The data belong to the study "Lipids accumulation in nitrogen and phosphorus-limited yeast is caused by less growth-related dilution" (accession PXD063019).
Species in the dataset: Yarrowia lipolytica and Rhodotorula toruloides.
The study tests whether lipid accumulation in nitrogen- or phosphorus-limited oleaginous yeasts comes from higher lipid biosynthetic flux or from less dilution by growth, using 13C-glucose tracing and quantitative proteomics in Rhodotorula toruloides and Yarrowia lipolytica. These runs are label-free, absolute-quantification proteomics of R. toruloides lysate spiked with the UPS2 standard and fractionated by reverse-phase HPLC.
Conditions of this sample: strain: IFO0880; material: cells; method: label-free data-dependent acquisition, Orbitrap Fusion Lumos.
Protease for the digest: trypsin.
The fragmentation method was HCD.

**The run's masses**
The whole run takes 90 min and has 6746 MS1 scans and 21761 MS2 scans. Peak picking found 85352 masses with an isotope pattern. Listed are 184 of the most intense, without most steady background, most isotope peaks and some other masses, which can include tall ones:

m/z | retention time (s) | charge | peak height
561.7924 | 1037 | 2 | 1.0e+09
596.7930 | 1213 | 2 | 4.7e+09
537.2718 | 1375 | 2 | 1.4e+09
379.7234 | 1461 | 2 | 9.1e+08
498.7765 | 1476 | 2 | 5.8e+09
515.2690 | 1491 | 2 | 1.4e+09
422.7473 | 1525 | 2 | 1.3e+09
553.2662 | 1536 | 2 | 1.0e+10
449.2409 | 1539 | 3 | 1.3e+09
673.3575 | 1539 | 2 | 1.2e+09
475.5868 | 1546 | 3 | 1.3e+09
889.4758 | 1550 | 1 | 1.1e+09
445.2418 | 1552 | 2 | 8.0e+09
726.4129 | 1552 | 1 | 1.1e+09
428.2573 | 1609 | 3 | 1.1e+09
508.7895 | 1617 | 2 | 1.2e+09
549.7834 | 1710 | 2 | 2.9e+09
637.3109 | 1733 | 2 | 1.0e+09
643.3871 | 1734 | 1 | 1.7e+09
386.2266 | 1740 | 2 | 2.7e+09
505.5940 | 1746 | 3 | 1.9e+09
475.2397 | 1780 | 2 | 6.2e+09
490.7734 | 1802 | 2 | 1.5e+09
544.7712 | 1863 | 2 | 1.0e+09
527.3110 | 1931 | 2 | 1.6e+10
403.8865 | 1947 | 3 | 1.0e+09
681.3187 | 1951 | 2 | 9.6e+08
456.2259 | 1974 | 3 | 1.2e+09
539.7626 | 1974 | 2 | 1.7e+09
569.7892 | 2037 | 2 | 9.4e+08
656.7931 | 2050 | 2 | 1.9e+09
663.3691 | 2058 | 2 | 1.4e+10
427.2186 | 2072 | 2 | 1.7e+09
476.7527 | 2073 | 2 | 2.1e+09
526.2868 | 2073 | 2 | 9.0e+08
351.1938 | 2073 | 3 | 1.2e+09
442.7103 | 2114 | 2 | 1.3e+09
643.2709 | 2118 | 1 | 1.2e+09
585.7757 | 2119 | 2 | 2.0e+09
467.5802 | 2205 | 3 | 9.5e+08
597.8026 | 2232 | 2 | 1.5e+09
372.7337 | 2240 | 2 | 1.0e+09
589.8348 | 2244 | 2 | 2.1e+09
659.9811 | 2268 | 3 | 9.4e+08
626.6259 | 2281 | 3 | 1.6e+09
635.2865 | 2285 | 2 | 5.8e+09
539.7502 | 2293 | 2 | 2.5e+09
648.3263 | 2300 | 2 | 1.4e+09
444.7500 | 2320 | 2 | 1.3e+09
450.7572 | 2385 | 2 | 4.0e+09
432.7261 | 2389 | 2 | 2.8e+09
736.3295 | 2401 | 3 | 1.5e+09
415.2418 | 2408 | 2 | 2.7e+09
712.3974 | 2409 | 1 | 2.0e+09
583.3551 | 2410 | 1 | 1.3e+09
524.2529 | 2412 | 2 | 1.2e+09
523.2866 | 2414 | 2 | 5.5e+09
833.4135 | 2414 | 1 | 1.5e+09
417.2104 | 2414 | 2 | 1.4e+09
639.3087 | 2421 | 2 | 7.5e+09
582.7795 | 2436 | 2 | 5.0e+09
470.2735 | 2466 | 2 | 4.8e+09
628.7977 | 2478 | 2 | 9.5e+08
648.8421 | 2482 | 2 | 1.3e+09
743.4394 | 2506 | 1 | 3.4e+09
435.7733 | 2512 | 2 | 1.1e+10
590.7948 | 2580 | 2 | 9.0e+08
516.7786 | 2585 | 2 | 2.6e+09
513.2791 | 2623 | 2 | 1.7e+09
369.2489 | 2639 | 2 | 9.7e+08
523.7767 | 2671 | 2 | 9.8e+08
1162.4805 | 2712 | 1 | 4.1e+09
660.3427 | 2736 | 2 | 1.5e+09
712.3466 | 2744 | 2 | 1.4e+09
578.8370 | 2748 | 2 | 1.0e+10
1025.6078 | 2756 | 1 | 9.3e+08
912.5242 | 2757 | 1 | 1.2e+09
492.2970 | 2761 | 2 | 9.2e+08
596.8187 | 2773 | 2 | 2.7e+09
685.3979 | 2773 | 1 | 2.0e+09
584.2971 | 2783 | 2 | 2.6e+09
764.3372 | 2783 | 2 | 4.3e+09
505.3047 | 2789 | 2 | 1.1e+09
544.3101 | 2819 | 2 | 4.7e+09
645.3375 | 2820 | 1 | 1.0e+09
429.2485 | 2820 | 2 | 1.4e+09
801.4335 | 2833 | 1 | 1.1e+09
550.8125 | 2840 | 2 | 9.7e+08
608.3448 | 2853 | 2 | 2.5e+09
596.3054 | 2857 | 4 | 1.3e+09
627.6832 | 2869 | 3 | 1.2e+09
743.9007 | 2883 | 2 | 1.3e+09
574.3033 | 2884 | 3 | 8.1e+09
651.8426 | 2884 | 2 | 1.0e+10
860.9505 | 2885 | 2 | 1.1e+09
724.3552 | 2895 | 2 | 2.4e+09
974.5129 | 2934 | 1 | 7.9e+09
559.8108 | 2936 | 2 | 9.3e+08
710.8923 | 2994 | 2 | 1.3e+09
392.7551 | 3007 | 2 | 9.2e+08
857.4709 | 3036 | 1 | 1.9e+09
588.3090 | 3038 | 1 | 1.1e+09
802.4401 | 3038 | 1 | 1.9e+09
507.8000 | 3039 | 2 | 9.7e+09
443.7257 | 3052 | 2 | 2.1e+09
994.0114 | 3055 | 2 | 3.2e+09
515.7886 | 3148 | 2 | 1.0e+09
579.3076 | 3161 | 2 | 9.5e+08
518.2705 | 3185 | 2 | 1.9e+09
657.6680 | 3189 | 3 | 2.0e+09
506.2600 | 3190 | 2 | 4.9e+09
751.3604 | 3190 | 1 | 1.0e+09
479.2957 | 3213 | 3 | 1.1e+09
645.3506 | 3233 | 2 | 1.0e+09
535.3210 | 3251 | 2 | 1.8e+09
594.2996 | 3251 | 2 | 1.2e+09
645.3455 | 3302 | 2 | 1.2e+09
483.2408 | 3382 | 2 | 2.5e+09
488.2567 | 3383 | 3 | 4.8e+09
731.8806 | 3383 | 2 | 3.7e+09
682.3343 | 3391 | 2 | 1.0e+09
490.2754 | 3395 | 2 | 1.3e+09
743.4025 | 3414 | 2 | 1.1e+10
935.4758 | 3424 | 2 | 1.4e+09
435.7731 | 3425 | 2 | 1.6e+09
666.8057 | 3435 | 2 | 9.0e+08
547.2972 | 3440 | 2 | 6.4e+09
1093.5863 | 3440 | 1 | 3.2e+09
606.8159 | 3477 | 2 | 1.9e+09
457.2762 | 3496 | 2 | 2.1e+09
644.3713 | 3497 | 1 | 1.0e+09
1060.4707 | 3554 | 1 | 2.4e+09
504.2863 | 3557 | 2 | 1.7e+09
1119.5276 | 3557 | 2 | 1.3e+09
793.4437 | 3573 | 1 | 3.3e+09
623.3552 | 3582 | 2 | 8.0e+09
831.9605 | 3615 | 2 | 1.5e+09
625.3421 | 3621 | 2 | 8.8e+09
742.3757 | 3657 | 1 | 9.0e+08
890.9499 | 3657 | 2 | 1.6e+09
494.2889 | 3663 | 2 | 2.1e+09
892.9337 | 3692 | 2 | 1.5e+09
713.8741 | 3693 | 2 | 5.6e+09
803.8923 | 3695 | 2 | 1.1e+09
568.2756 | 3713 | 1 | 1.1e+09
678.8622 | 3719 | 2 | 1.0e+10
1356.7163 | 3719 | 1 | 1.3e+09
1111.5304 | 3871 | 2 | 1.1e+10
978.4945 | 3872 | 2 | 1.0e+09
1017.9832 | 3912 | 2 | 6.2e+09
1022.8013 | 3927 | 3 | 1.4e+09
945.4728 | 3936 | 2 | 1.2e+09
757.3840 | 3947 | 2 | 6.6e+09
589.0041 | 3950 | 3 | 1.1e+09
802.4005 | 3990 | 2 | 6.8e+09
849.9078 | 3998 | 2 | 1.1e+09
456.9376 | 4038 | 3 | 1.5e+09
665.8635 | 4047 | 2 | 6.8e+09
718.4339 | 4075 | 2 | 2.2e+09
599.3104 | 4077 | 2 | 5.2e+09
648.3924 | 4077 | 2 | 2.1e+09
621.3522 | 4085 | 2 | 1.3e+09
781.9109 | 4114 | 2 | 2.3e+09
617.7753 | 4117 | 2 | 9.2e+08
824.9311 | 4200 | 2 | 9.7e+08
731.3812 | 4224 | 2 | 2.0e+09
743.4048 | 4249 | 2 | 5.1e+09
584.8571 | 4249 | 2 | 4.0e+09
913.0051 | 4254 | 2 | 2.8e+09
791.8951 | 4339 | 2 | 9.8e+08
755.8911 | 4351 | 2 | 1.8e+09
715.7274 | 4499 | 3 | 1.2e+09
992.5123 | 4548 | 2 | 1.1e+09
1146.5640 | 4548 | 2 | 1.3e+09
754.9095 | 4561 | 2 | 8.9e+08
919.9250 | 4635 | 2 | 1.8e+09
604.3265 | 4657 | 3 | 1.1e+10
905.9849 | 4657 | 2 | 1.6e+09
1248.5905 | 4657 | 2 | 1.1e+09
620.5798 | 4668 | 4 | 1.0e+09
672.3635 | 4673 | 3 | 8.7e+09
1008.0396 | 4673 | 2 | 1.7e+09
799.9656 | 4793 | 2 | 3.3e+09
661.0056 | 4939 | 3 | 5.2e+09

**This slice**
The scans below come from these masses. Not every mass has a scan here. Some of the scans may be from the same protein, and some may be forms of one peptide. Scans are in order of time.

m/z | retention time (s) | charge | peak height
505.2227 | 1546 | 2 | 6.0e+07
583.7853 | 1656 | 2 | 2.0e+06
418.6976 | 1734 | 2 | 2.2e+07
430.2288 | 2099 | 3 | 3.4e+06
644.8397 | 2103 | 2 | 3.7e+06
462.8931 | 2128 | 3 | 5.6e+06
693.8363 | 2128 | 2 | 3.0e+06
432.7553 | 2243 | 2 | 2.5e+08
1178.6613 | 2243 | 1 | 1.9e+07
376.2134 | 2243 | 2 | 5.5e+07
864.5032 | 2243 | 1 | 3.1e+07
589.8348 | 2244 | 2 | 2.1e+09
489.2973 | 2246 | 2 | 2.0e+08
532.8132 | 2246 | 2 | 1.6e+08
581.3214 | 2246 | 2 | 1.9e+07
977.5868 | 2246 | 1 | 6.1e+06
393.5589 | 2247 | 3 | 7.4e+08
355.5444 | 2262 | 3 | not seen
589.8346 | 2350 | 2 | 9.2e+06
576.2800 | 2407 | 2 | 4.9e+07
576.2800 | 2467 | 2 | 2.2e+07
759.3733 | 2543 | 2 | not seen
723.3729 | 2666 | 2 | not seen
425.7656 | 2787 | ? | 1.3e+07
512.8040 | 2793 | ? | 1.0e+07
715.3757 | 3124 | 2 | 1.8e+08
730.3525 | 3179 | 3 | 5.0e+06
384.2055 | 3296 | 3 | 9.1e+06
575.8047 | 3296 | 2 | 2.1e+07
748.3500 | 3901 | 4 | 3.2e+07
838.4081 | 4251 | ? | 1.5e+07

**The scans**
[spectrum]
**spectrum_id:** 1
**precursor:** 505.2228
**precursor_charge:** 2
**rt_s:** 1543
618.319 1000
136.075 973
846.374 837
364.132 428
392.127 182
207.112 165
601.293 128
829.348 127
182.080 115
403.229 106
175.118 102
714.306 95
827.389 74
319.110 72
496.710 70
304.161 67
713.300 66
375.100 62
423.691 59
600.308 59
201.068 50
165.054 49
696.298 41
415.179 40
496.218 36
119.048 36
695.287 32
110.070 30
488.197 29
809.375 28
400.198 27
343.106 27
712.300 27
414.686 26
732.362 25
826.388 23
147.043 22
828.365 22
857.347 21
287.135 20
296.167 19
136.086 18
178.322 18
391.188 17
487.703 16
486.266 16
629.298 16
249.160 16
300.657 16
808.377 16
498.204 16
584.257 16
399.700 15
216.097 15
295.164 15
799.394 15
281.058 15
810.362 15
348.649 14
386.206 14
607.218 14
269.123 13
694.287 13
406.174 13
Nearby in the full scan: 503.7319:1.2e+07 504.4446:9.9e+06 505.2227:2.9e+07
What it could be:
- YC[Nethylmaleimide]NTVER 99%
From: BY PROTMAP: gi|342321166|gb|EGU13101.1| Amidohydrolase family protein [Rhodotorula glutinis ATCC 204091] (FGENESH: predicted gene_12.210, A0A0K3CKJ7)
Identified fragments: y1 +R = 175.118, y2 +E = 304.161, y3 +V = 403.229, y5 +NT = 618.319, y6 +C[Nethylmaleimide] = 846.374, y6^2 = 423.691, b2 +YC[Nethylmaleimide] = 392.127, b4 +NT = 607.218, y2-NH3 = 287.135, y3-NH3 = 386.206, y4-H2O = 486.266, y5-H2O = 600.308, y5-NH3 = 601.293, y5-H2O^2 = 300.657, y6-H2O = 828.365, y6-NH3 = 829.348, y6-H2O^2 = 414.686, y6-NH3^2 = 415.179, a2 = 364.132, precursor-H2O^2 = 496.218, precursor-NH3^2 = 496.710, internal NT = 216.097, internal C[Nethylmaleimide]N = 343.106, imm Y = 136.075

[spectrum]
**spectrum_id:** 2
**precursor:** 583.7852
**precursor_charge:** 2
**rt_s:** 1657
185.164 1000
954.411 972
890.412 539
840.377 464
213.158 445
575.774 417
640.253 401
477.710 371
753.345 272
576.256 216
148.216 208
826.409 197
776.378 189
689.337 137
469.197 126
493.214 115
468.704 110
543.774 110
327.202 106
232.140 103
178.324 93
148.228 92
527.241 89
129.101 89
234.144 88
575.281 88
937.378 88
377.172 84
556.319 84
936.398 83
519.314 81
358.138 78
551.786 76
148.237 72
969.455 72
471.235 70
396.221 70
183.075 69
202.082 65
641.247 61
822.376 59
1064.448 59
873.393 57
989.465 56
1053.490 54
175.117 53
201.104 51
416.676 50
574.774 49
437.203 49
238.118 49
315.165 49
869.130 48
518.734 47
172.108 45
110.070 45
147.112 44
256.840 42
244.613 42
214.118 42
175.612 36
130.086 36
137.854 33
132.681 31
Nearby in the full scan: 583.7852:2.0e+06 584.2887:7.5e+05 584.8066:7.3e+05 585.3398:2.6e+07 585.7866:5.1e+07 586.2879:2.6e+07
What it could be:
- LVNSLM[Oxidation]M[Oxidation]NGR 99%
From: 40S ribosomal protein s5 (Rt10032_c05g2268, A0A511KD00)
Identified fragments: y1 +R = 175.117, y2 +G = 232.140, y4 +M[Oxidation]N = 493.214, y5 +M[Oxidation] = 640.253, y6 +L = 753.345, y6^2 = 377.172, y7 +S = 840.377, y8 +N = 954.411, y8^2 = 477.710, y9 +V = 1053.490, y9^2 = 527.241, b2 +LV = 213.158, b3 +N = 327.202, y5-CH4SO = 576.256, y6-CH4SO = 689.337, y7-H2O = 822.376, y8-CH4SO = 890.412, y8-H2O = 936.398, y8-NH3 = 937.378, y8-H2O^2 = 468.704, y8-NH3^2 = 469.197, y9-NH3^2 = 518.734, b4-H2O = 396.221, a2 = 185.164, precursor-CH4SO^2 = 551.786, precursor-H2O^2 = 574.774, precursor-NH3^2 = 575.281, internal NS = 202.082, internal VN = 214.118, internal NSL = 315.165

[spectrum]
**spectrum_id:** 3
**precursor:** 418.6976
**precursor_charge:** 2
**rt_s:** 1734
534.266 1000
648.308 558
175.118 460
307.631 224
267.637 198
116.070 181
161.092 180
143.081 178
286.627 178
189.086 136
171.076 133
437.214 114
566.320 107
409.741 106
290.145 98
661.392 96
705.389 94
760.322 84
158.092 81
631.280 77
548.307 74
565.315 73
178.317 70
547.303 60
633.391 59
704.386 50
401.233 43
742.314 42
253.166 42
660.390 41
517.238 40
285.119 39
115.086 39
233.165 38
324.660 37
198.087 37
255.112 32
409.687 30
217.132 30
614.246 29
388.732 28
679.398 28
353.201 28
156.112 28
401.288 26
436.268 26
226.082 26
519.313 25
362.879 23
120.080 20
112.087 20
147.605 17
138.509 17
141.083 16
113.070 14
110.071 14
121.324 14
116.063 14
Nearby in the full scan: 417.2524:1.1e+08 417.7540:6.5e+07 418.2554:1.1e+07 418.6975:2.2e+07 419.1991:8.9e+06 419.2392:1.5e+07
What it could be:
- STNPFDR 99%
From: BY PROTMAP: gi|472583799|gb|EMS21423.1| epidermal growth factor receptor substrate 15 [Rhodosporidium toruloides NP11] gi|647402217|emb|CDR48498.1| RHTO0S18e01376g1_1 [Rhodosporidium toruloides] (FGENESH: predicted gene_4.77, A0A0K3CD12)
Identified fragments: y1 +R = 175.118, y2 +D = 290.145, y3 +F = 437.214, y4 +P = 534.266, y4^2 = 267.637, y5 +N = 648.308, y5^2 = 324.660, b2 +ST = 189.086, y1-NH3 = 158.092, y4-NH3 = 517.238, y5-NH3 = 631.280, b2-H2O = 171.076, b3-H2O = 285.119, a2 = 161.092, precursor-H2O^2 = 409.687, imm R-NH3 = 112.087, imm F = 120.080

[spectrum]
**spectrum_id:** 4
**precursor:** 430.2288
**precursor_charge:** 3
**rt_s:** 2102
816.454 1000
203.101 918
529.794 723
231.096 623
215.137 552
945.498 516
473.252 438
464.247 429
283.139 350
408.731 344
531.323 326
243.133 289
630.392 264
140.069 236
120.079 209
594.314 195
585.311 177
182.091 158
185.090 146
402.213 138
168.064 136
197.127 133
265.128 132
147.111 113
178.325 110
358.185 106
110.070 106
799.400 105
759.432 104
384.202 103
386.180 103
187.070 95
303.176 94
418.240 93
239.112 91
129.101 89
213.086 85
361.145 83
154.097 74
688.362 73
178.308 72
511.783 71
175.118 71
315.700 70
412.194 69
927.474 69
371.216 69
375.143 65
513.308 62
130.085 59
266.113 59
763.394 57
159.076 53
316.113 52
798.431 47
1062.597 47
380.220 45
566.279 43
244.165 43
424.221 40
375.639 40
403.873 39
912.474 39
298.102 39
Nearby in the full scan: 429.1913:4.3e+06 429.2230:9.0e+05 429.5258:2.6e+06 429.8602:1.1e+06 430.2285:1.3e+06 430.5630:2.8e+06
What it could be:
- TEIEGEVLRDK 99%
From: BY PROTMAP: gi|472583799|gb|EMS21423.1| epidermal growth factor receptor substrate 15 [Rhodosporidium toruloides NP11] gi|647402217|emb|CDR48498.1| RHTO0S18e01376g1_1 [Rhodosporidium toruloides] (FGENESH: predicted gene_4.77, A0A0K3CD12)
Identified fragments: y1 +K = 147.111, y3 +RD = 418.240, y4 +L = 531.323, y5 +V = 630.392, y5^2 = 315.700, y6 +E = 759.432, y6^2 = 380.220, y7 +G = 816.454, y7^2 = 408.731, y8 +E = 945.498, y8^2 = 473.252, y9^2 +I = 529.794, y10^2 +E = 594.314, b2 +TE = 231.096, y1-H2O = 129.101, y1-NH3 = 130.085, y4-H2O = 513.308, y6-H2O^2 = 371.216, y8-H2O^2 = 464.247, y10-H2O^2 = 585.311, b2-H2O = 213.086, a2 = 203.101, precursor-H2O^3 = 424.221, internal EG-CO = 159.076, internal EG = 187.070, internal EI-CO = 215.137, internal EI = 243.133, internal EGE-H2O = 298.102, internal EGE = 316.113

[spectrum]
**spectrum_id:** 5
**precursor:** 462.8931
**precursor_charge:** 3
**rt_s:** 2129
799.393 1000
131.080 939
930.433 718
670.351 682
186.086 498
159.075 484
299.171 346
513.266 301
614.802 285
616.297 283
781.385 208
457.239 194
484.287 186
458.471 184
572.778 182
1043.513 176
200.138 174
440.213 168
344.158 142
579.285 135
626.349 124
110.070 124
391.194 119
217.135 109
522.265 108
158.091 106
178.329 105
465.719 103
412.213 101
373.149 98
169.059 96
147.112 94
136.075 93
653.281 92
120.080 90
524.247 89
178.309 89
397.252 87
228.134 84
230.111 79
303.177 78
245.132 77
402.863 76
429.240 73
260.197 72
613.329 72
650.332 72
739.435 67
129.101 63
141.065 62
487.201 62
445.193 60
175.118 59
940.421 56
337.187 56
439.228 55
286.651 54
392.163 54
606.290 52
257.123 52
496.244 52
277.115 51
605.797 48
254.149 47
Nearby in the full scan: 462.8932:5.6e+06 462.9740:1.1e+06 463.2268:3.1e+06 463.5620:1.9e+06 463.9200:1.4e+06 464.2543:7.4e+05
What it could be:
- SAANLMEGESHLK 99%
From: BY PROTMAP: gi|472581227|gb|EMS18971.1| oxysterol binding protein [Rhodosporidium toruloides NP11] gi|647399977|emb|CDR45006.1| RHTO0S10e04104g1_1 [Rhodosporidium toruloides] (FGENESH: predicted gene_6.235, A0A0K3CFV4)
Identified fragments: y1 +K = 147.112, y2 +L = 260.197, y3 +H = 397.252, y4 +S = 484.287, y5 +E = 613.329, y6 +G = 670.351, y7 +E = 799.393, y8 +M = 930.433, y8^2 = 465.719, y9 +L = 1043.513, y9^2 = 522.265, y10^2 +N = 579.285, y11^2 +A = 614.802, y12^2 +A = 650.332, b2 +SA = 159.075, b3 +A = 230.111, b4 +N = 344.158, b5 +L = 457.239, y1-H2O = 129.101, y7-H2O = 781.385, y7-H2O^2 = 391.194, y9-H2O^2 = 513.266, y11-H2O^2 = 605.797, y11-NH3^2 = 606.290, b2-H2O = 141.065, b5-H2O = 439.228, b5-NH3 = 440.213, a2 = 131.080, internal AN-CO = 158.091, internal AN = 186.086, internal NL-CO = 200.138, internal LM-CO = 217.135, internal NL = 228.134, internal LM = 245.132, internal AAN = 257.123, internal ANL = 299.171, imm H = 110.070

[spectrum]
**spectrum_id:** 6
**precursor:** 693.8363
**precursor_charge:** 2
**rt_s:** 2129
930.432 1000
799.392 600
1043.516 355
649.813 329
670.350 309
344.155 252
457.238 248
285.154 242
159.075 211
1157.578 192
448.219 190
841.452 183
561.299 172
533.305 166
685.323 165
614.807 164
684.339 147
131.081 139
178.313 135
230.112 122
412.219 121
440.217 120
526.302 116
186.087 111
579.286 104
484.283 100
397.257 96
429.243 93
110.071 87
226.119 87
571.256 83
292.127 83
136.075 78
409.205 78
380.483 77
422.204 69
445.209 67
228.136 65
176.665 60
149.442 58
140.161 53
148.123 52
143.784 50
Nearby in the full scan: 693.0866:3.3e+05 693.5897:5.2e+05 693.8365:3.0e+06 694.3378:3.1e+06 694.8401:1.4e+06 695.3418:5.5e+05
Same neutral mass as scan 5, at another charge and at about the same time. Recurring here: scan 5's y3, y4, y6, y7, y8, y9, y10^2 and y11^2.
What it could be:
- SAANLMEGESHLK 99%
From: BY PROTMAP: gi|472581227|gb|EMS18971.1| oxysterol binding protein [Rhodosporidium toruloides NP11] gi|647399977|emb|CDR45006.1| RHTO0S10e04104g1_1 [Rhodosporidium toruloides] (FGENESH: predicted gene_6.235, A0A0K3CFV4)
Identified fragments: y3 +HLK = 397.257, y4 +S = 484.283, y6 +GE = 670.350, y7 +E = 799.392, y8 +M = 930.432, y9 +L = 1043.516, y10^2 +N = 579.286, y11^2 +A = 614.807, b2 +SA = 159.075, b3 +A = 230.112, b4 +N = 344.155, b5 +L = 457.238, b5-NH3 = 440.217, b6-NH3 = 571.256, a2 = 131.081, a5 = 429.243, precursor-NH3^2 = 685.323, internal AN = 186.087, internal NL = 228.136, imm H = 110.071

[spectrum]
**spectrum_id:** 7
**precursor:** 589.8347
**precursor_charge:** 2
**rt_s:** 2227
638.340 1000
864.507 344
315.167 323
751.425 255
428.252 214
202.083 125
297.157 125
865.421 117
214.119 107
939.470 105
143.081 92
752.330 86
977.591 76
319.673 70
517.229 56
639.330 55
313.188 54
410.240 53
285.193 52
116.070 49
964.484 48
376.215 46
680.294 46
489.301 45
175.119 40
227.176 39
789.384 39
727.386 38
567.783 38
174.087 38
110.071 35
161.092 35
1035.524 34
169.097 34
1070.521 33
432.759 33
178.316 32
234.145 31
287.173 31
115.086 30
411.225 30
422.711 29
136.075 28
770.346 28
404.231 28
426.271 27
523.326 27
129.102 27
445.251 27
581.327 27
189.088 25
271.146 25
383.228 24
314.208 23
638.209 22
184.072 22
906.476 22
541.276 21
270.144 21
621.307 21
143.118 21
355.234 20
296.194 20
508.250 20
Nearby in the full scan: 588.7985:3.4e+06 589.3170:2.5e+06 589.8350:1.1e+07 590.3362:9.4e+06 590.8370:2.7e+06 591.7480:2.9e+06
What it could be:
- NSILLPHTAGR 99%
From: 40S ribosomal protein s5 (Rt10032_c05g2268, A0A511KD00)
Identified fragments: y1 +R = 175.119, y4 +TAG = 404.231, y5^2 +H = 271.146, y6 +P = 638.340, y6^2 = 319.673, y7 +L = 751.425, y7^2 = 376.215, y8 +L = 864.507, y8^2 = 432.759, y9 +I = 977.591, y9^2 = 489.301, b2 +NS = 202.083, b3 +I = 315.167, b4 +L = 428.252, y6-NH3 = 621.307, b2-H2O = 184.072, b3-H2O = 297.157, b4-H2O = 410.240, b4-NH3 = 411.225, b5-H2O = 523.326, a2 = 174.087, a3 = 287.173, precursor-NH3^2 = 581.327, internal IL = 227.176, internal SIL = 314.208, imm H = 110.071

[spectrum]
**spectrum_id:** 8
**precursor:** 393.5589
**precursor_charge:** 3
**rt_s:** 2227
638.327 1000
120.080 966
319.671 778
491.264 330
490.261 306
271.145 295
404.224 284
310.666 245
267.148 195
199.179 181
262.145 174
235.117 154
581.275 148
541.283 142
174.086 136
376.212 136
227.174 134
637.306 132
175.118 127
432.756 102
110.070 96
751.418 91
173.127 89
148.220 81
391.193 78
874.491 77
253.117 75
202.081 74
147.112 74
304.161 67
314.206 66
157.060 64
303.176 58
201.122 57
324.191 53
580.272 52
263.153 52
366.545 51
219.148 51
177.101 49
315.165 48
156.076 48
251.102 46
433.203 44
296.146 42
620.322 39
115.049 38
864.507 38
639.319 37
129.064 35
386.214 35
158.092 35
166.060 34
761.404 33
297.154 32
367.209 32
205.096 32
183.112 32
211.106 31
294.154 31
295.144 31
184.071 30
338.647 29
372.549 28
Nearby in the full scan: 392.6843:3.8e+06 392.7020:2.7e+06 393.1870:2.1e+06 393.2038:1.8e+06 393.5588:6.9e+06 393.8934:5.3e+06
The same neutral mass as scan 7, at another charge and at about the same time. Shared peaks include that scan's y4, y5^2, y6, y6^2, y7, y7^2, y8 and y8^2.
What it could be:
- NSILLPHTAGR 99%
From: 40S ribosomal protein s5 (Rt10032_c05g2268, A0A511KD00)
Identified fragments: y1 +R = 175.118, y3 +AG = 303.176, y4 +T = 404.224, y5 +H = 541.283, y5^2 = 271.145, y6 +P = 638.327, y6^2 = 319.671, y7 +L = 751.418, y7^2 = 376.212, y8 +L = 864.507, y8^2 = 432.756, b2 +NS = 202.081, b3 +I = 315.165, y1-NH3 = 158.092, y4-H2O = 386.214, y6-H2O = 620.322, y6-H2O^2 = 310.666, y7-H2O^2 = 367.209, b2-H2O = 184.071, b3-H2O = 297.154, a2 = 174.086, internal AG = 129.064, internal SI-CO = 173.127, internal SI-H2O = 183.112, internal IL-CO = 199.179, internal SI = 201.122, internal IL = 227.174, internal PH = 235.117, internal SIL = 314.206, imm H = 110.070

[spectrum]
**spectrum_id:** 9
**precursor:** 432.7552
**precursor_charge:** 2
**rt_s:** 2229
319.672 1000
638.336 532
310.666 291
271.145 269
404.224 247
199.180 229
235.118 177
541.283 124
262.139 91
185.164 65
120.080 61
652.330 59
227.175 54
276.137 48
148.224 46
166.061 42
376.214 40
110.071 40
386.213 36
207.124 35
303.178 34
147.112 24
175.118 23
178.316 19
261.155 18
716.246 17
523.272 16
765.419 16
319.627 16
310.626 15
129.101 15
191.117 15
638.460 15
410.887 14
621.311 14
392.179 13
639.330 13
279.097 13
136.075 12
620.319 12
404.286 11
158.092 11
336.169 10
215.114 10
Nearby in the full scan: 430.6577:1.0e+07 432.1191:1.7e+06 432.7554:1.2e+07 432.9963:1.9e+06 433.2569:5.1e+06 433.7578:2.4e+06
Against scan 7, this peptide measures about 314.16 Da lighter. The two peak together, so the shorter may have broken off the longer in the ion source. The peaks in common include that scan's y1, y4, y5^2, y6, y6^2 and y7^2.
What it could be:
- LLPHTAGR 99%
From: 40S ribosomal protein s5 (Rt10032_c05g2268, A0A511KD00)
Identified fragments: y1 +R = 175.118, y3 +AG = 303.178, y4 +T = 404.224, y5 +H = 541.283, y5^2 = 271.145, y6 +P = 638.336, y6^2 = 319.672, y7^2 +L = 376.214, b2 +LL = 227.175, y1-NH3 = 158.092, y2-NH3 = 215.114, y4-H2O = 386.213, y5-H2O = 523.272, y5-H2O^2 = 262.139, y6-H2O = 620.319, y6-NH3 = 621.311, y6-H2O^2 = 310.666, a2 = 199.180, internal PH-CO = 207.124, internal PH = 235.118, internal PHT = 336.169, imm H = 110.071

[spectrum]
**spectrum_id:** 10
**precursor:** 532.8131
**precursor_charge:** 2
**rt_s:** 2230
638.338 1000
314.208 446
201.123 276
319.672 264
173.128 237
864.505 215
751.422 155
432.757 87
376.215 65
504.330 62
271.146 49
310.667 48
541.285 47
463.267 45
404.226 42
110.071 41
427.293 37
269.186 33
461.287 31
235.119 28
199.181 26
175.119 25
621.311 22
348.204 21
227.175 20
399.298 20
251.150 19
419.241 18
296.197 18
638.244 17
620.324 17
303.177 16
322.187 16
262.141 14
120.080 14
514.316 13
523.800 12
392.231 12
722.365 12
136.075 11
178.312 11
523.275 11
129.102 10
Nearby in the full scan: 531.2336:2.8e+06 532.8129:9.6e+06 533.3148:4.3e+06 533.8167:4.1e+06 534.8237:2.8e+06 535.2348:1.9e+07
Compared with scan 7, the neutral mass is about 114.04 Da lighter. The two peak together, so the shorter may have broken off the longer in the ion source. Shared peaks include scan 7's y4, y5^2, y6, y6^2, y7, y7^2, y8 and y8^2. Moved by the same mass: scan 7's b3 to 201.123 (b2 here), b4 to 314.208 (b3 here).
What it could be:
- SILLPHTAGR 99%
From: 40S ribosomal protein s5 (Rt10032_c05g2268, A0A511KD00)
Identified fragments: y1 +R = 175.119, y3 +AG = 303.177, y4 +T = 404.226, y5 +H = 541.285, y5^2 = 271.146, y6 +P = 638.338, y6^2 = 319.672, y7 +L = 751.422, y7^2 = 376.215, y8 +L = 864.505, y8^2 = 432.757, b2 +SI = 201.123, b3 +L = 314.208, b4 +L = 427.293, y5-H2O = 523.275, y5-H2O^2 = 262.141, y6-H2O = 620.324, y6-NH3 = 621.311, y6-H2O^2 = 310.667, b3-H2O = 296.197, a2 = 173.128, a4 = 399.298, internal IL-CO = 199.181, internal IL = 227.175, internal PH = 235.119, internal LPH = 348.204, internal LLPH = 461.287, imm H = 110.071

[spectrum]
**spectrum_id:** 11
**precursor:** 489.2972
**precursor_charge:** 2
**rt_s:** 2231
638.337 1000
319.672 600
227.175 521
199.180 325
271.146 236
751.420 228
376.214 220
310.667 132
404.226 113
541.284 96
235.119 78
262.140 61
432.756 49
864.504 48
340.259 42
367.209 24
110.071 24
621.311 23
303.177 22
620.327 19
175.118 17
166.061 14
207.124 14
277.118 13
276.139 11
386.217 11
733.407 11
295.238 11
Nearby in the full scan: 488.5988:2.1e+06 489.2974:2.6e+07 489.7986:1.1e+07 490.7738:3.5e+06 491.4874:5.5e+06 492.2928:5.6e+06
Compared with scan 10, this peptide measures about 87.03 Da lighter. The two peak together, so the shorter may have broken off the longer in the ion source. Shared peaks include that scan's y5, y5^2, y6, y6^2, y7, y7^2, y8 and y8^2. Moved by the same mass: scan 10's b3 to 227.175 (b2 here), b4 to 340.259 (b3 here).
What it could be:
- ILLPHTAGR 99%
From: 40S ribosomal protein s5 (Rt10032_c05g2268, A0A511KD00)
Identified fragments: y1 +R = 175.118, y3 +AG = 303.177, y4 +T = 404.226, y5 +H = 541.284, y5^2 = 271.146, y6 +P = 638.337, y6^2 = 319.672, y7 +L = 751.420, y7^2 = 376.214, y8 +L = 864.504, y8^2 = 432.756, b2 +IL = 227.175, b3 +L = 340.259, y4-H2O = 386.217, y5-H2O^2 = 262.140, y6-H2O = 620.327, y6-NH3 = 621.311, y6-H2O^2 = 310.667, y7-H2O = 733.407, y7-H2O^2 = 367.209, a2 = 199.180, internal PH-CO = 207.124, internal PH = 235.119, imm H = 110.071

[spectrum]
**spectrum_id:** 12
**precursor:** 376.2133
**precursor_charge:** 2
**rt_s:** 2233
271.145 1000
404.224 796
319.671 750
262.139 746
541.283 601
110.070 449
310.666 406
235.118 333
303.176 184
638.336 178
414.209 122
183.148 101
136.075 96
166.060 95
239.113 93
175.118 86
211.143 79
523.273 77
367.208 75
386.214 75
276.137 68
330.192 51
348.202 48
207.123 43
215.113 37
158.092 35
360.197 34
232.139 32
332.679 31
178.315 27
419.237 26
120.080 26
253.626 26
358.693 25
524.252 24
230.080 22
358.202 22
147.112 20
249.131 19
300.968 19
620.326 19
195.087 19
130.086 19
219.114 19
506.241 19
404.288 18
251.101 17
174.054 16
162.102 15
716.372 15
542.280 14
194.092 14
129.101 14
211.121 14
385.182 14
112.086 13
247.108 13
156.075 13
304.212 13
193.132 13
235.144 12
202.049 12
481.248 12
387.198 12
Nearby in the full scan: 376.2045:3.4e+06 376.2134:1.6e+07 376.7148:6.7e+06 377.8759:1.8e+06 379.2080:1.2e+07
Compared with scan 9, this peptide measures about 113.08 Da lighter. The two peak together, so the shorter may have broken off the longer in the ion source. Recurring here: that scan's y1, y3, y4, y5, y5^2, y6 and y6^2.
What it could be:
- LPHTAGR 90%
- IPHTAGR 5%
From: 40S ribosomal protein s5 (Rt10032_c05g2268, A0A511KD00)
Identified fragments under the best match: y1 +R = 175.118, y2 +G = 232.139, y3 +A = 303.176, y4 +T = 404.224, y5 +H = 541.283, y5^2 = 271.145, y6 +P = 638.336, y6^2 = 319.671, b2 +LP = 211.143, b3 +H = 348.202, y1-NH3 = 158.092, y2-NH3 = 215.113, y4-H2O = 386.214, y4-NH3 = 387.198, y5-H2O = 523.273, y5-NH3 = 524.252, y5-H2O^2 = 262.139, y6-H2O = 620.326, y6-H2O^2 = 310.666, b2-H2O = 193.132, b3-H2O = 330.192, a2 = 183.148, precursor-H2O^2 = 367.208, internal PH-CO = 207.123, internal PH = 235.118, internal HT = 239.113, imm H = 110.070, imm R-NH3 = 112.086

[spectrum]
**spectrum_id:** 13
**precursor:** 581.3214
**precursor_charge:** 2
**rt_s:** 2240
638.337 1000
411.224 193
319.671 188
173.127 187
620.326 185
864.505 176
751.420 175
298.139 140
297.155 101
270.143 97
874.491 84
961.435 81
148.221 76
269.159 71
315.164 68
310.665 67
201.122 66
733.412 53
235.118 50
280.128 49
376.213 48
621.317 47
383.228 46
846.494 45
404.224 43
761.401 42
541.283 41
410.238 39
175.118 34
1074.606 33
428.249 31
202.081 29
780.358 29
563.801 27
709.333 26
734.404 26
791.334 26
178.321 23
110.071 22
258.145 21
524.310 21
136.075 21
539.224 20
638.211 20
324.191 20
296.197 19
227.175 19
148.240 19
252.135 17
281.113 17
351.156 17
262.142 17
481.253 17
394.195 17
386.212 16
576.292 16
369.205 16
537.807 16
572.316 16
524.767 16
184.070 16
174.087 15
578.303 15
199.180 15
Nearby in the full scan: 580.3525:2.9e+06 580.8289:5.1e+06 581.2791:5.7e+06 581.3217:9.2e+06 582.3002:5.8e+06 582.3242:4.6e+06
What it could be: unassigned

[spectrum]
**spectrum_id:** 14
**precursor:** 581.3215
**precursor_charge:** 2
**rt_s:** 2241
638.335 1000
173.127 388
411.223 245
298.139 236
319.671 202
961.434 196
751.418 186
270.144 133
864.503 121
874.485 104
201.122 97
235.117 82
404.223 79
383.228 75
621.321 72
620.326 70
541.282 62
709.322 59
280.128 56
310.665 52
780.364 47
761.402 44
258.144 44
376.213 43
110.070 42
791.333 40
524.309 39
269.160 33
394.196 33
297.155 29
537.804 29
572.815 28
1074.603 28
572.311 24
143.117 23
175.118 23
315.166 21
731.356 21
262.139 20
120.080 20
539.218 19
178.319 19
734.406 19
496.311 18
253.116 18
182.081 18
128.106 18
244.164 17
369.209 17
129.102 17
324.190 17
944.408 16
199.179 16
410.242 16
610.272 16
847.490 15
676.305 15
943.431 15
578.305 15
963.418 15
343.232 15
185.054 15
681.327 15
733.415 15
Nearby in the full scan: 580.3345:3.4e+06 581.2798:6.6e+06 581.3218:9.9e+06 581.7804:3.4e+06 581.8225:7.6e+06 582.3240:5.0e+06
Compared with scan 7, the neutral mass is about 17.03 Da lighter. The peaks in common include that scan's y1, y4, y6, y6^2, y7, y7^2 and y8. Moved by the same mass: that scan's b2 to 185.054, b3 to 298.139, b4 to 411.223.
What it could be:
- N[Ammonia-loss]SILLPHTAGR 70%
From: 40S ribosomal protein s5 (Rt10032_c05g2268, A0A511KD00), if the peptide is right
Identified fragments: y1 +R = 175.118, y4 +TAG = 404.223, y5 +H = 541.282, y6 +P = 638.335, y6^2 = 319.671, y7 +L = 751.418, y7^2 = 376.213, y8 +L = 864.503, b2 +N[Ammonia-loss]S = 185.054, b3 +I = 298.139, b4 +L = 411.223, b5 +L = 524.309, y5-H2O^2 = 262.139, y6-H2O = 620.326, y6-H2O^2 = 310.665, b3-H2O = 280.128, b4-NH3 = 394.196, a3 = 270.144, a4 = 383.228, a5 = 496.311, precursor-H2O^2 = 572.311, internal SI-CO = 173.127, internal SI = 201.122, internal PH = 235.117, imm H = 110.070, precursor-H2O^2 isotope = 572.815

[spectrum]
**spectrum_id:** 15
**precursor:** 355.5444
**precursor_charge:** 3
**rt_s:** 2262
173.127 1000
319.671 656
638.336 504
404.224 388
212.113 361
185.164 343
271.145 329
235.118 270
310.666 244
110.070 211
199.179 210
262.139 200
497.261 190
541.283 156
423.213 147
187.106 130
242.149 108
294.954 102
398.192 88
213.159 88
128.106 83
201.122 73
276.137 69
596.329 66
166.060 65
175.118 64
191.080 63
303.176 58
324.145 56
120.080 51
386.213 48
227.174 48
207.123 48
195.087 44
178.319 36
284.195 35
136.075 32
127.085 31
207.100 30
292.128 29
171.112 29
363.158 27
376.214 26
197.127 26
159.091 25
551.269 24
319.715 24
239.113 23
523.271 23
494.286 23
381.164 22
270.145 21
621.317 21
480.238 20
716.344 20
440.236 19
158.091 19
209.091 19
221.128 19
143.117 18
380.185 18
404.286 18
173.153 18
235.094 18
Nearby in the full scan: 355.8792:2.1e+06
The same neutral mass as scan 10, at another charge. The peaks in common include scan 10's y1, y3, y4, y5, y5^2, y6, y6^2 and y7^2.
What it could be:
- SILLPHTAGR 99%
From: 40S ribosomal protein s5 (Rt10032_c05g2268, A0A511KD00)
Identified fragments: y1 +R = 175.118, y3 +AG = 303.176, y4 +T = 404.224, y5 +H = 541.283, y5^2 = 271.145, y6 +P = 638.336, y6^2 = 319.671, y7^2 +L = 376.214, b2 +SI = 201.122, y1-NH3 = 158.091, y4-H2O = 386.213, y5-H2O = 523.271, y5-H2O^2 = 262.139, y6-H2O^2 = 310.666, a2 = 173.127, internal IL-CO = 199.179, internal PH-CO = 207.123, internal IL = 227.174, internal PH = 235.118, internal HT = 239.113, imm H = 110.070

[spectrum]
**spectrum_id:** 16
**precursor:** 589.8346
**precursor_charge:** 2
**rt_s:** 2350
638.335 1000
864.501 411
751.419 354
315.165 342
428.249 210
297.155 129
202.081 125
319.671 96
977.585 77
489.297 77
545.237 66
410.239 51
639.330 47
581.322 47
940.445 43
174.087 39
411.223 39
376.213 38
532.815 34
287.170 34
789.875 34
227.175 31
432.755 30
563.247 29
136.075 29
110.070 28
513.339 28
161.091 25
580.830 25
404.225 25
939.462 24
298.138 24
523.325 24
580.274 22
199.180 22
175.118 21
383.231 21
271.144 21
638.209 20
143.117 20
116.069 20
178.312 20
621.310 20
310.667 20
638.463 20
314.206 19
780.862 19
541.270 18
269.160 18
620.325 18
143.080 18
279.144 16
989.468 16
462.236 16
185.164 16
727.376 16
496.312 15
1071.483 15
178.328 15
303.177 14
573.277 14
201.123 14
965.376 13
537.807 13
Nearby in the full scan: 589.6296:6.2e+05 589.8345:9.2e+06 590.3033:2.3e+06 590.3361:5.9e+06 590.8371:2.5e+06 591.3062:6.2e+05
The same precursor as scan 7, but 2 min later. The peaks in common include that scan's y6, y6^2, y7, y7^2, y8, y8^2, y9 and y9^2.
What it could be:
- NSILLPHTAGR 99%
From: 40S ribosomal protein s5 (Rt10032_c05g2268, A0A511KD00)
Identified fragments: y1 +R = 175.118, y3 +AG = 303.177, y4 +T = 404.225, y5^2 +H = 271.144, y6 +P = 638.335, y6^2 = 319.671, y7 +L = 751.419, y7^2 = 376.213, y8 +L = 864.501, y8^2 = 432.755, y9 +I = 977.585, y9^2 = 489.297, y10^2 +S = 532.815, b2 +NS = 202.081, b3 +I = 315.165, b4 +L = 428.249, y6-H2O = 620.325, y6-NH3 = 621.310, y6-H2O^2 = 310.667, b3-H2O = 297.155, b3-NH3 = 298.138, b4-H2O = 410.239, b4-NH3 = 411.223, b5-H2O = 523.325, a2 = 174.087, a3 = 287.170, precursor-H2O^2 = 580.830, precursor-NH3^2 = 581.322, internal IL-CO = 199.180, internal SI = 201.123, internal IL = 227.175, internal SIL = 314.206, imm H = 110.070

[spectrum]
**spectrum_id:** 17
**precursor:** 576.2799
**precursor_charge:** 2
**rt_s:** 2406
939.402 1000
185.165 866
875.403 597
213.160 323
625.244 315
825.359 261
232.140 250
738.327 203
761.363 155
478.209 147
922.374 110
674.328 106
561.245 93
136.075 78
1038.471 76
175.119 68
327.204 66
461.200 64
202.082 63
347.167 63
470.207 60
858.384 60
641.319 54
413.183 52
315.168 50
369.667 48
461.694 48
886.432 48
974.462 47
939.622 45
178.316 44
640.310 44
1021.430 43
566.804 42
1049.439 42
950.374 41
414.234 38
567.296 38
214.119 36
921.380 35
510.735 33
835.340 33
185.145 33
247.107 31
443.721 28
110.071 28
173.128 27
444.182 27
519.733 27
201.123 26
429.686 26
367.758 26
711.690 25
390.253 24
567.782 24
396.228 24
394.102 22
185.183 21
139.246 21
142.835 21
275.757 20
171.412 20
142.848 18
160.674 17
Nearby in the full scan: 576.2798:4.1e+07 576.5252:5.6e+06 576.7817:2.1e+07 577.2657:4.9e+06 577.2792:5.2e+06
Compared with scan 2, this peptide measures about 15.01 Da lighter. Recurring here: scan 2's b2, b3, y1 and y2. Shifted by that mass, divided by the ion's charge: that scan's y4 to 478.209, y5 to 625.244, y6 to 738.327, y6^2 to 369.667, y7 to 825.359.
What it could be:
- LVNSLM[Oxidation]MN[Deamidated]GR 98%
From: 40S ribosomal protein s5 (Rt10032_c05g2268, A0A511KD00)
Identified fragments: y1 +R = 175.119, y2 +G = 232.140, y3 +N[Deamidated] = 347.167, y4 +M = 478.209, y5 +M[Oxidation] = 625.244, y6 +L = 738.327, y6^2 = 369.667, y7 +S = 825.359, y7^2 = 413.183, y8 +N = 939.402, y8^2 = 470.207, y9 +V = 1038.471, b2 +LV = 213.160, b3 +N = 327.204, b4 +S = 414.234, y5-CH4SO = 561.245, y6-CH4SO = 674.328, y7-CH4SO = 761.363, y8-CH4SO = 875.403, y8-NH3 = 922.374, y8-H2O^2 = 461.200, y8-NH3^2 = 461.694, y9-H2O^2 = 510.735, b4-H2O = 396.228, a2 = 185.165, internal SL-CO = 173.128, internal SL = 201.123, internal NS = 202.082, internal VN = 214.119, internal NSL = 315.168

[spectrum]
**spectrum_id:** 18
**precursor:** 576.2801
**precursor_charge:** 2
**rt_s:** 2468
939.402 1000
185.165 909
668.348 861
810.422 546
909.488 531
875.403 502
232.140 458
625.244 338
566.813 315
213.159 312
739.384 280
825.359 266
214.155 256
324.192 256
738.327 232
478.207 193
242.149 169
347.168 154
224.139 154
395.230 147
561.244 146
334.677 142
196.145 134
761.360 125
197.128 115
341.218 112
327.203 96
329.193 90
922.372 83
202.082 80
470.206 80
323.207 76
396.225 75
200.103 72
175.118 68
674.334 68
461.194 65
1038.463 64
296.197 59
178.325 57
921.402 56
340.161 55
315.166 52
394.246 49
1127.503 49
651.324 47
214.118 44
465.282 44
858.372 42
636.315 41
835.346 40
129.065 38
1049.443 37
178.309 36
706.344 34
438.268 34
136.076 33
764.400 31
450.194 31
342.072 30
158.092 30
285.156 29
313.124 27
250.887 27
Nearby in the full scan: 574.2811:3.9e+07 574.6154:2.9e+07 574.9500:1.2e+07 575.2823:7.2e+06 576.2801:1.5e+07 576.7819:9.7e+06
Same precursor as scan 17. The peaks in common include that scan's y3, y4, y5, y6, y7, y8, y8^2 and y9.
What it could be:
- LVNSLM[Oxidation]MN[Deamidated]GR 98%
From: 40S ribosomal protein s5 (Rt10032_c05g2268, A0A511KD00)
Identified fragments: y1 +R = 175.118, y2 +G = 232.140, y3 +N[Deamidated] = 347.168, y4 +M = 478.207, y5 +M[Oxidation] = 625.244, y5^2 = 313.124, y6 +L = 738.327, y7 +S = 825.359, y8 +N = 939.402, y8^2 = 470.206, y9 +V = 1038.463, b2 +LV = 213.159, b3 +N = 327.203, y1-NH3 = 158.092, y5-CH4SO = 561.244, y7-CH4SO = 761.360, y8-CH4SO = 875.403, y8-H2O = 921.402, y8-NH3 = 922.372, y8-H2O^2 = 461.194, b4-H2O = 396.225, a2 = 185.165, internal NS = 202.082, internal VN = 214.118, internal NSL = 315.166

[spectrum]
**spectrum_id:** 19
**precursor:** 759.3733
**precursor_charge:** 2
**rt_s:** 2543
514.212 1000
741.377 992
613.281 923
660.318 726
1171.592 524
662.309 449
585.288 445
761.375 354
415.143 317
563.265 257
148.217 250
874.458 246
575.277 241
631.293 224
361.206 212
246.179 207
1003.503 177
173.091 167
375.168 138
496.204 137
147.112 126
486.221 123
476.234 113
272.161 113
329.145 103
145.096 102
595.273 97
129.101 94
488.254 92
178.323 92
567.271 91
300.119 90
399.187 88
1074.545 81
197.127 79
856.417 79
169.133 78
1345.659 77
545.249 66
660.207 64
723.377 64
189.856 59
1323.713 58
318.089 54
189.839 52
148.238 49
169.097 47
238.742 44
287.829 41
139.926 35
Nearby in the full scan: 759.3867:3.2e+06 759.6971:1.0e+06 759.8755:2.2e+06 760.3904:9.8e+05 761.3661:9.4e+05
What it could be: unknown

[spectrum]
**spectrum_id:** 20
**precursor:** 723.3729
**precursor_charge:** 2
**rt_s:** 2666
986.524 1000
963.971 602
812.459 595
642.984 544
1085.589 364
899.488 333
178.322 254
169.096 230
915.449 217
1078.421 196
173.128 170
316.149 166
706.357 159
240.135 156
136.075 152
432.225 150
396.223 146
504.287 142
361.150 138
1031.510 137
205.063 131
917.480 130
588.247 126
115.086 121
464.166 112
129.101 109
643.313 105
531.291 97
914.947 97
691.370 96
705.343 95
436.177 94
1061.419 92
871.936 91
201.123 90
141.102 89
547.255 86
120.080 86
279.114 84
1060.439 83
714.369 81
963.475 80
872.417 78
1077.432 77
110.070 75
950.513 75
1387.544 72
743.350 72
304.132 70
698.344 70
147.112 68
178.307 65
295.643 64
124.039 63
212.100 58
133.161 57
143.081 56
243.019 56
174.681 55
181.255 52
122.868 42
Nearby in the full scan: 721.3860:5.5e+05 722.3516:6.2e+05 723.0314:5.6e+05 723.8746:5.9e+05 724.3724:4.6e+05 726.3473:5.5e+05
What it could be:
- GVGM[Oxidation]VSSPLATSAPR 90%
From: BY PROTMAP: gi|472583799|gb|EMS21423.1| epidermal growth factor receptor substrate 15 [Rhodosporidium toruloides NP11] gi|647402217|emb|CDR48498.1| RHTO0S18e01376g1_1 [Rhodosporidium toruloides] (FGENESH: predicted gene_4.77, A0A0K3CD12)
Identified fragments: y5 = 531.291, y8 +PLA = 812.459, y9 +S = 899.488, y10 +S = 986.524, y11 +V = 1085.589, b4 = 361.150, b6 +VS = 547.255, b10 = 915.449, b5-CH4SO = 396.223, a2 = 129.101, precursor-CH4SO^2 = 691.370, precursor-H2O^2 = 714.369, internal VGM[Oxidation] = 304.132

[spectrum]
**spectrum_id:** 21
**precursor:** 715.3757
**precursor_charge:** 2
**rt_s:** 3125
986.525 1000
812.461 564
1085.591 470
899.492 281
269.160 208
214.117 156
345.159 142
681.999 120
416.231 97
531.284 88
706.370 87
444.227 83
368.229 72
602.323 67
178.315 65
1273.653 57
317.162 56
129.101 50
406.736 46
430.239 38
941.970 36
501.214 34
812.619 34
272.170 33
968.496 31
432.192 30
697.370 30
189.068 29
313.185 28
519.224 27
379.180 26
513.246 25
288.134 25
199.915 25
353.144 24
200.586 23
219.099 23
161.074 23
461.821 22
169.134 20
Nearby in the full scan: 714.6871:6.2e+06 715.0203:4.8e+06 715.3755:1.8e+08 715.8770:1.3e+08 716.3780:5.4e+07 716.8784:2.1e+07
Relative to scan 20, the neutral mass is about 15.99 Da lighter. The peaks in common include that scan's y5, y8, y9, y10 and y11. Moved by the same mass: that scan's b4 to 345.159.
What it could be:
- GVGMVSSPLATSAPR 99%
From: BY PROTMAP: gi|472583799|gb|EMS21423.1| epidermal growth factor receptor substrate 15 [Rhodosporidium toruloides NP11] gi|647402217|emb|CDR48498.1| RHTO0S18e01376g1_1 [Rhodosporidium toruloides] (FGENESH: predicted gene_4.77, A0A0K3CD12)
Identified fragments: y2 +PR = 272.170, y4 +SA = 430.239, y5 +T = 531.284, y6 +A = 602.323, y8 +PL = 812.461, y8^2 = 406.736, y9 +S = 899.492, y10 +S = 986.525, y11 +V = 1085.591, y13 +GM = 1273.653, b3 +GVG = 214.117, b4 +M = 345.159, b5 +V = 444.227, b6-H2O = 513.246, a2 = 129.101, a4 = 317.162, a5 = 416.231, precursor-H2O^2 = 706.370, internal GM-CO = 161.074, internal GM = 189.068, internal VGM = 288.134

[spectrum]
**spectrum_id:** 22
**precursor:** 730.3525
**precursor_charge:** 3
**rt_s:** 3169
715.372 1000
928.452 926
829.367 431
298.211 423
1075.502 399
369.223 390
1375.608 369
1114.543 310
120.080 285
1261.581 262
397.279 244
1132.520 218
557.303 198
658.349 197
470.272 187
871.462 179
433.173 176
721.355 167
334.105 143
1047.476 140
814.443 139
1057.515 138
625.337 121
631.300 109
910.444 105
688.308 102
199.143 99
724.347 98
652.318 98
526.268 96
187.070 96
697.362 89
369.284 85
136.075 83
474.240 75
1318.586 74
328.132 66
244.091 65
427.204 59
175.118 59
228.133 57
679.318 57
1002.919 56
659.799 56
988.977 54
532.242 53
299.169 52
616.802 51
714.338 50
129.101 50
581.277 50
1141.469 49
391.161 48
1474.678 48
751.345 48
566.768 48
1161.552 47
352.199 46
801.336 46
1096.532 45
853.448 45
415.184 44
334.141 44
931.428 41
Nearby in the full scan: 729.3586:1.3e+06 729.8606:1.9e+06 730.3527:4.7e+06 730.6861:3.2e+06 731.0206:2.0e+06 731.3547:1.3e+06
What it could be:
- ERAIEDDVFGEGGVGTSTPPR 99%
From: BY PROTMAP: gi|472583799|gb|EMS21423.1| epidermal growth factor receptor substrate 15 [Rhodosporidium toruloides NP11] gi|647402217|emb|CDR48498.1| RHTO0S18e01376g1_1 [Rhodosporidium toruloides] (FGENESH: predicted gene_4.77, A0A0K3CD12)
Identified fragments: y1 +R = 175.118, y3 +PP = 369.223, y5 +ST = 557.303, y6 +T = 658.349, y7 +G = 715.372, y8 +V = 814.443, y9 +G = 871.462, y11 +EG = 1057.515, y12 +G = 1114.543, b4 = 470.272, b6 +ED = 714.338, b7 +D = 829.367, b7^2 = 415.184, b9 +VF = 1075.502, b10 +G = 1132.520, b10^2 = 566.768, b11 +E = 1261.581, b12 +G = 1318.586, b12^2 = 659.799, b13 +G = 1375.608, b13^2 = 688.308, b14 +V = 1474.678, y3-NH3 = 352.199, y7-H2O = 697.362, y9-H2O = 853.448, y12-H2O = 1096.532, precursor-H2O^3 = 724.347, internal GE = 187.070, internal GEG = 244.091, internal FGE = 334.141, internal FGEG = 391.161, imm F = 120.080

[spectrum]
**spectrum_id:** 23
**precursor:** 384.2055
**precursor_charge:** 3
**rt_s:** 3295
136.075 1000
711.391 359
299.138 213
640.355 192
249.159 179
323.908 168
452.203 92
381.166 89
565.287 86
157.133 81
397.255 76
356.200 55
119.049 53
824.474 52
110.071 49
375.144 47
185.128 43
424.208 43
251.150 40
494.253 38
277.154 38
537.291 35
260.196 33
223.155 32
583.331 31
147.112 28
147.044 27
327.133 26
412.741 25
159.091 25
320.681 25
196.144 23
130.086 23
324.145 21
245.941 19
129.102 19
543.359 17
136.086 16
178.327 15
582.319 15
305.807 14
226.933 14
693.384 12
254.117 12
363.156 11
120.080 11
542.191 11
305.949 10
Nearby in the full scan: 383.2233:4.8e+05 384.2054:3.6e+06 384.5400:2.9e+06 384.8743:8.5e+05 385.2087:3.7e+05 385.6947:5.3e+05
What it could be:
- YYLAGWHIK 99%
From: BY PROTMAP: gi|472581227|gb|EMS18971.1| oxysterol binding protein [Rhodosporidium toruloides NP11] gi|647399977|emb|CDR45006.1| RHTO0S10e04104g1_1 [Rhodosporidium toruloides] (FGENESH: predicted gene_6.235, A0A0K3CFV4)
Identified fragments: y1 +K = 147.112, y2 +I = 260.196, y3 +H = 397.255, y4 +W = 583.331, y5 +G = 640.355, y5^2 = 320.681, y6 +A = 711.391, y6^2 = 356.200, y7 +L = 824.474, y7^2 = 412.741, b2 +YY = 327.133, y1-H2O = 129.102, y1-NH3 = 130.086, a2 = 299.138, internal LA-CO = 157.133, internal LA = 185.128, internal HI-CO = 223.155, internal YL-CO = 249.159, internal HI = 251.150, internal YL = 277.154, internal WH = 324.145, internal GWH = 381.166, internal AGWH = 452.203, internal GWHI = 494.253, imm H = 110.071, imm Y = 136.075, imm W = 159.091

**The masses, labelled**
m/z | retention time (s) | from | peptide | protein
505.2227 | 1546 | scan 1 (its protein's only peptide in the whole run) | YC[Nethylmaleimide]NTVER | BY PROTMAP: gi|342321166|gb|EGU13101.1| Amidohydrolase family protein [Rhodotorula glutinis ATCC 204091] (A0A0K3CKJ7) (rests on one peptide)
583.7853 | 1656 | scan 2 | LVNSLM[Oxidation]M[Oxidation]NGR | 40S ribosomal protein s5 (A0A511KD00)
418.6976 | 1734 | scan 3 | STNPFDR | BY PROTMAP: gi|472583799|gb|EMS21423.1| epidermal growth factor receptor substrate 15 [Rhodosporidium toruloides NP11] gi|647402217|emb|CDR48498.1| RHTO0S18e01376g1_1 [Rhodosporidium toruloides] (A0A0K3CD12)
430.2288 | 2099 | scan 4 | TEIEGEVLRDK | BY PROTMAP: gi|472583799|gb|EMS21423.1| epidermal growth factor receptor substrate 15 [Rhodosporidium toruloides NP11] gi|647402217|emb|CDR48498.1| RHTO0S18e01376g1_1 [Rhodosporidium toruloides] (A0A0K3CD12)
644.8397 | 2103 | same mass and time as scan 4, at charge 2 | TEIEGEVLRDK | BY PROTMAP: gi|472583799|gb|EMS21423.1| epidermal growth factor receptor substrate 15 [Rhodosporidium toruloides NP11] gi|647402217|emb|CDR48498.1| RHTO0S18e01376g1_1 [Rhodosporidium toruloides] (A0A0K3CD12)
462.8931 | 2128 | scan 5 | SAANLMEGESHLK | BY PROTMAP: gi|472581227|gb|EMS18971.1| oxysterol binding protein [Rhodosporidium toruloides NP11] gi|647399977|emb|CDR45006.1| RHTO0S10e04104g1_1 [Rhodosporidium toruloides] (A0A0K3CFV4)
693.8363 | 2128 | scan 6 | SAANLMEGESHLK | BY PROTMAP: gi|472581227|gb|EMS18971.1| oxysterol binding protein [Rhodosporidium toruloides NP11] gi|647399977|emb|CDR45006.1| RHTO0S10e04104g1_1 [Rhodosporidium toruloides] (A0A0K3CFV4)
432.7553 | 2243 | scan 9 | LLPHTAGR | 40S ribosomal protein s5 (A0A511KD00)
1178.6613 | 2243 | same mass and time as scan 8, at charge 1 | NSILLPHTAGR | 40S ribosomal protein s5 (A0A511KD00)
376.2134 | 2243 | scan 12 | LPHTAGR | 40S ribosomal protein s5 (A0A511KD00)
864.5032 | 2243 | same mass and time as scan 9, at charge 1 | LLPHTAGR | 40S ribosomal protein s5 (A0A511KD00)
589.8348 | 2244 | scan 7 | NSILLPHTAGR | 40S ribosomal protein s5 (A0A511KD00)
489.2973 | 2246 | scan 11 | ILLPHTAGR | 40S ribosomal protein s5 (A0A511KD00)
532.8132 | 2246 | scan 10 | SILLPHTAGR | 40S ribosomal protein s5 (A0A511KD00)
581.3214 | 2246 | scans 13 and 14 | N[Ammonia-loss]SILLPHTAGR (uncertain) | 40S ribosomal protein s5 (A0A511KD00), if the peptide is right
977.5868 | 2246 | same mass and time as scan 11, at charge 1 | ILLPHTAGR | 40S ribosomal protein s5 (A0A511KD00)
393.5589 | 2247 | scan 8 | NSILLPHTAGR | 40S ribosomal protein s5 (A0A511KD00)
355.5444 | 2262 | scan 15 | SILLPHTAGR | 40S ribosomal protein s5 (A0A511KD00)
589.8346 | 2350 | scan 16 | NSILLPHTAGR | 40S ribosomal protein s5 (A0A511KD00)
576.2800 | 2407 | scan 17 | LVNSLM[Oxidation]MN[Deamidated]GR | 40S ribosomal protein s5 (A0A511KD00)
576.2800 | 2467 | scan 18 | LVNSLM[Oxidation]MN[Deamidated]GR | 40S ribosomal protein s5 (A0A511KD00)
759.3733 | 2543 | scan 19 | unassigned | -
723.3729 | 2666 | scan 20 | GVGM[Oxidation]VSSPLATSAPR | BY PROTMAP: gi|472583799|gb|EMS21423.1| epidermal growth factor receptor substrate 15 [Rhodosporidium toruloides NP11] gi|647402217|emb|CDR48498.1| RHTO0S18e01376g1_1 [Rhodosporidium toruloides] (A0A0K3CD12)
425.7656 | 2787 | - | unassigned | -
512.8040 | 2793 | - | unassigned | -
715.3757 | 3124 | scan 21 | GVGMVSSPLATSAPR | BY PROTMAP: gi|472583799|gb|EMS21423.1| epidermal growth factor receptor substrate 15 [Rhodosporidium toruloides NP11] gi|647402217|emb|CDR48498.1| RHTO0S18e01376g1_1 [Rhodosporidium toruloides] (A0A0K3CD12)
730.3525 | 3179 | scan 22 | ERAIEDDVFGEGGVGTSTPPR | BY PROTMAP: gi|472583799|gb|EMS21423.1| epidermal growth factor receptor substrate 15 [Rhodosporidium toruloides NP11] gi|647402217|emb|CDR48498.1| RHTO0S18e01376g1_1 [Rhodosporidium toruloides] (A0A0K3CD12)
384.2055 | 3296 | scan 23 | YYLAGWHIK | BY PROTMAP: gi|472581227|gb|EMS18971.1| oxysterol binding protein [Rhodosporidium toruloides NP11] gi|647399977|emb|CDR45006.1| RHTO0S10e04104g1_1 [Rhodosporidium toruloides] (A0A0K3CFV4)
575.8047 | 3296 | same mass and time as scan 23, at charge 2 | YYLAGWHIK | BY PROTMAP: gi|472581227|gb|EMS18971.1| oxysterol binding protein [Rhodosporidium toruloides NP11] gi|647399977|emb|CDR45006.1| RHTO0S10e04104g1_1 [Rhodosporidium toruloides] (A0A0K3CFV4)
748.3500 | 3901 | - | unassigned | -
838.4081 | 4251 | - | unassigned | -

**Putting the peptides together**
- Scans 2, 7, 8, 9, 10, 11, 12, 15, 16, 17 and 18: 6 peptides of 40S ribosomal protein s5 (Rt10032_c05g2268, A0A511KD00). These scans cover residues 72-82 and 99-108 of its 231 residues. Scan 14 may belong here too.
- Scans 3, 4, 20, 21 and 22: 4 peptides of BY PROTMAP: gi|472583799|gb|EMS21423.1| epidermal growth factor receptor substrate 15 [Rhodosporidium toruloides NP11] gi|647402217|emb|CDR48498.1| RHTO0S18e01376g1_1 [Rhodosporidium toruloides] (FGENESH: predicted gene_4.77, A0A0K3CD12). These scans cover residues 484-498, 637-647, 766-772 and 1022-1042 of its 1438 residues.
- Scans 5, 6 and 23: 2 peptides of BY PROTMAP: gi|472581227|gb|EMS18971.1| oxysterol binding protein [Rhodosporidium toruloides NP11] gi|647399977|emb|CDR45006.1| RHTO0S10e04104g1_1 [Rhodosporidium toruloides] (FGENESH: predicted gene_6.235, A0A0K3CFV4). These scans cover residues 129-137 and 206-218 of its 458 residues.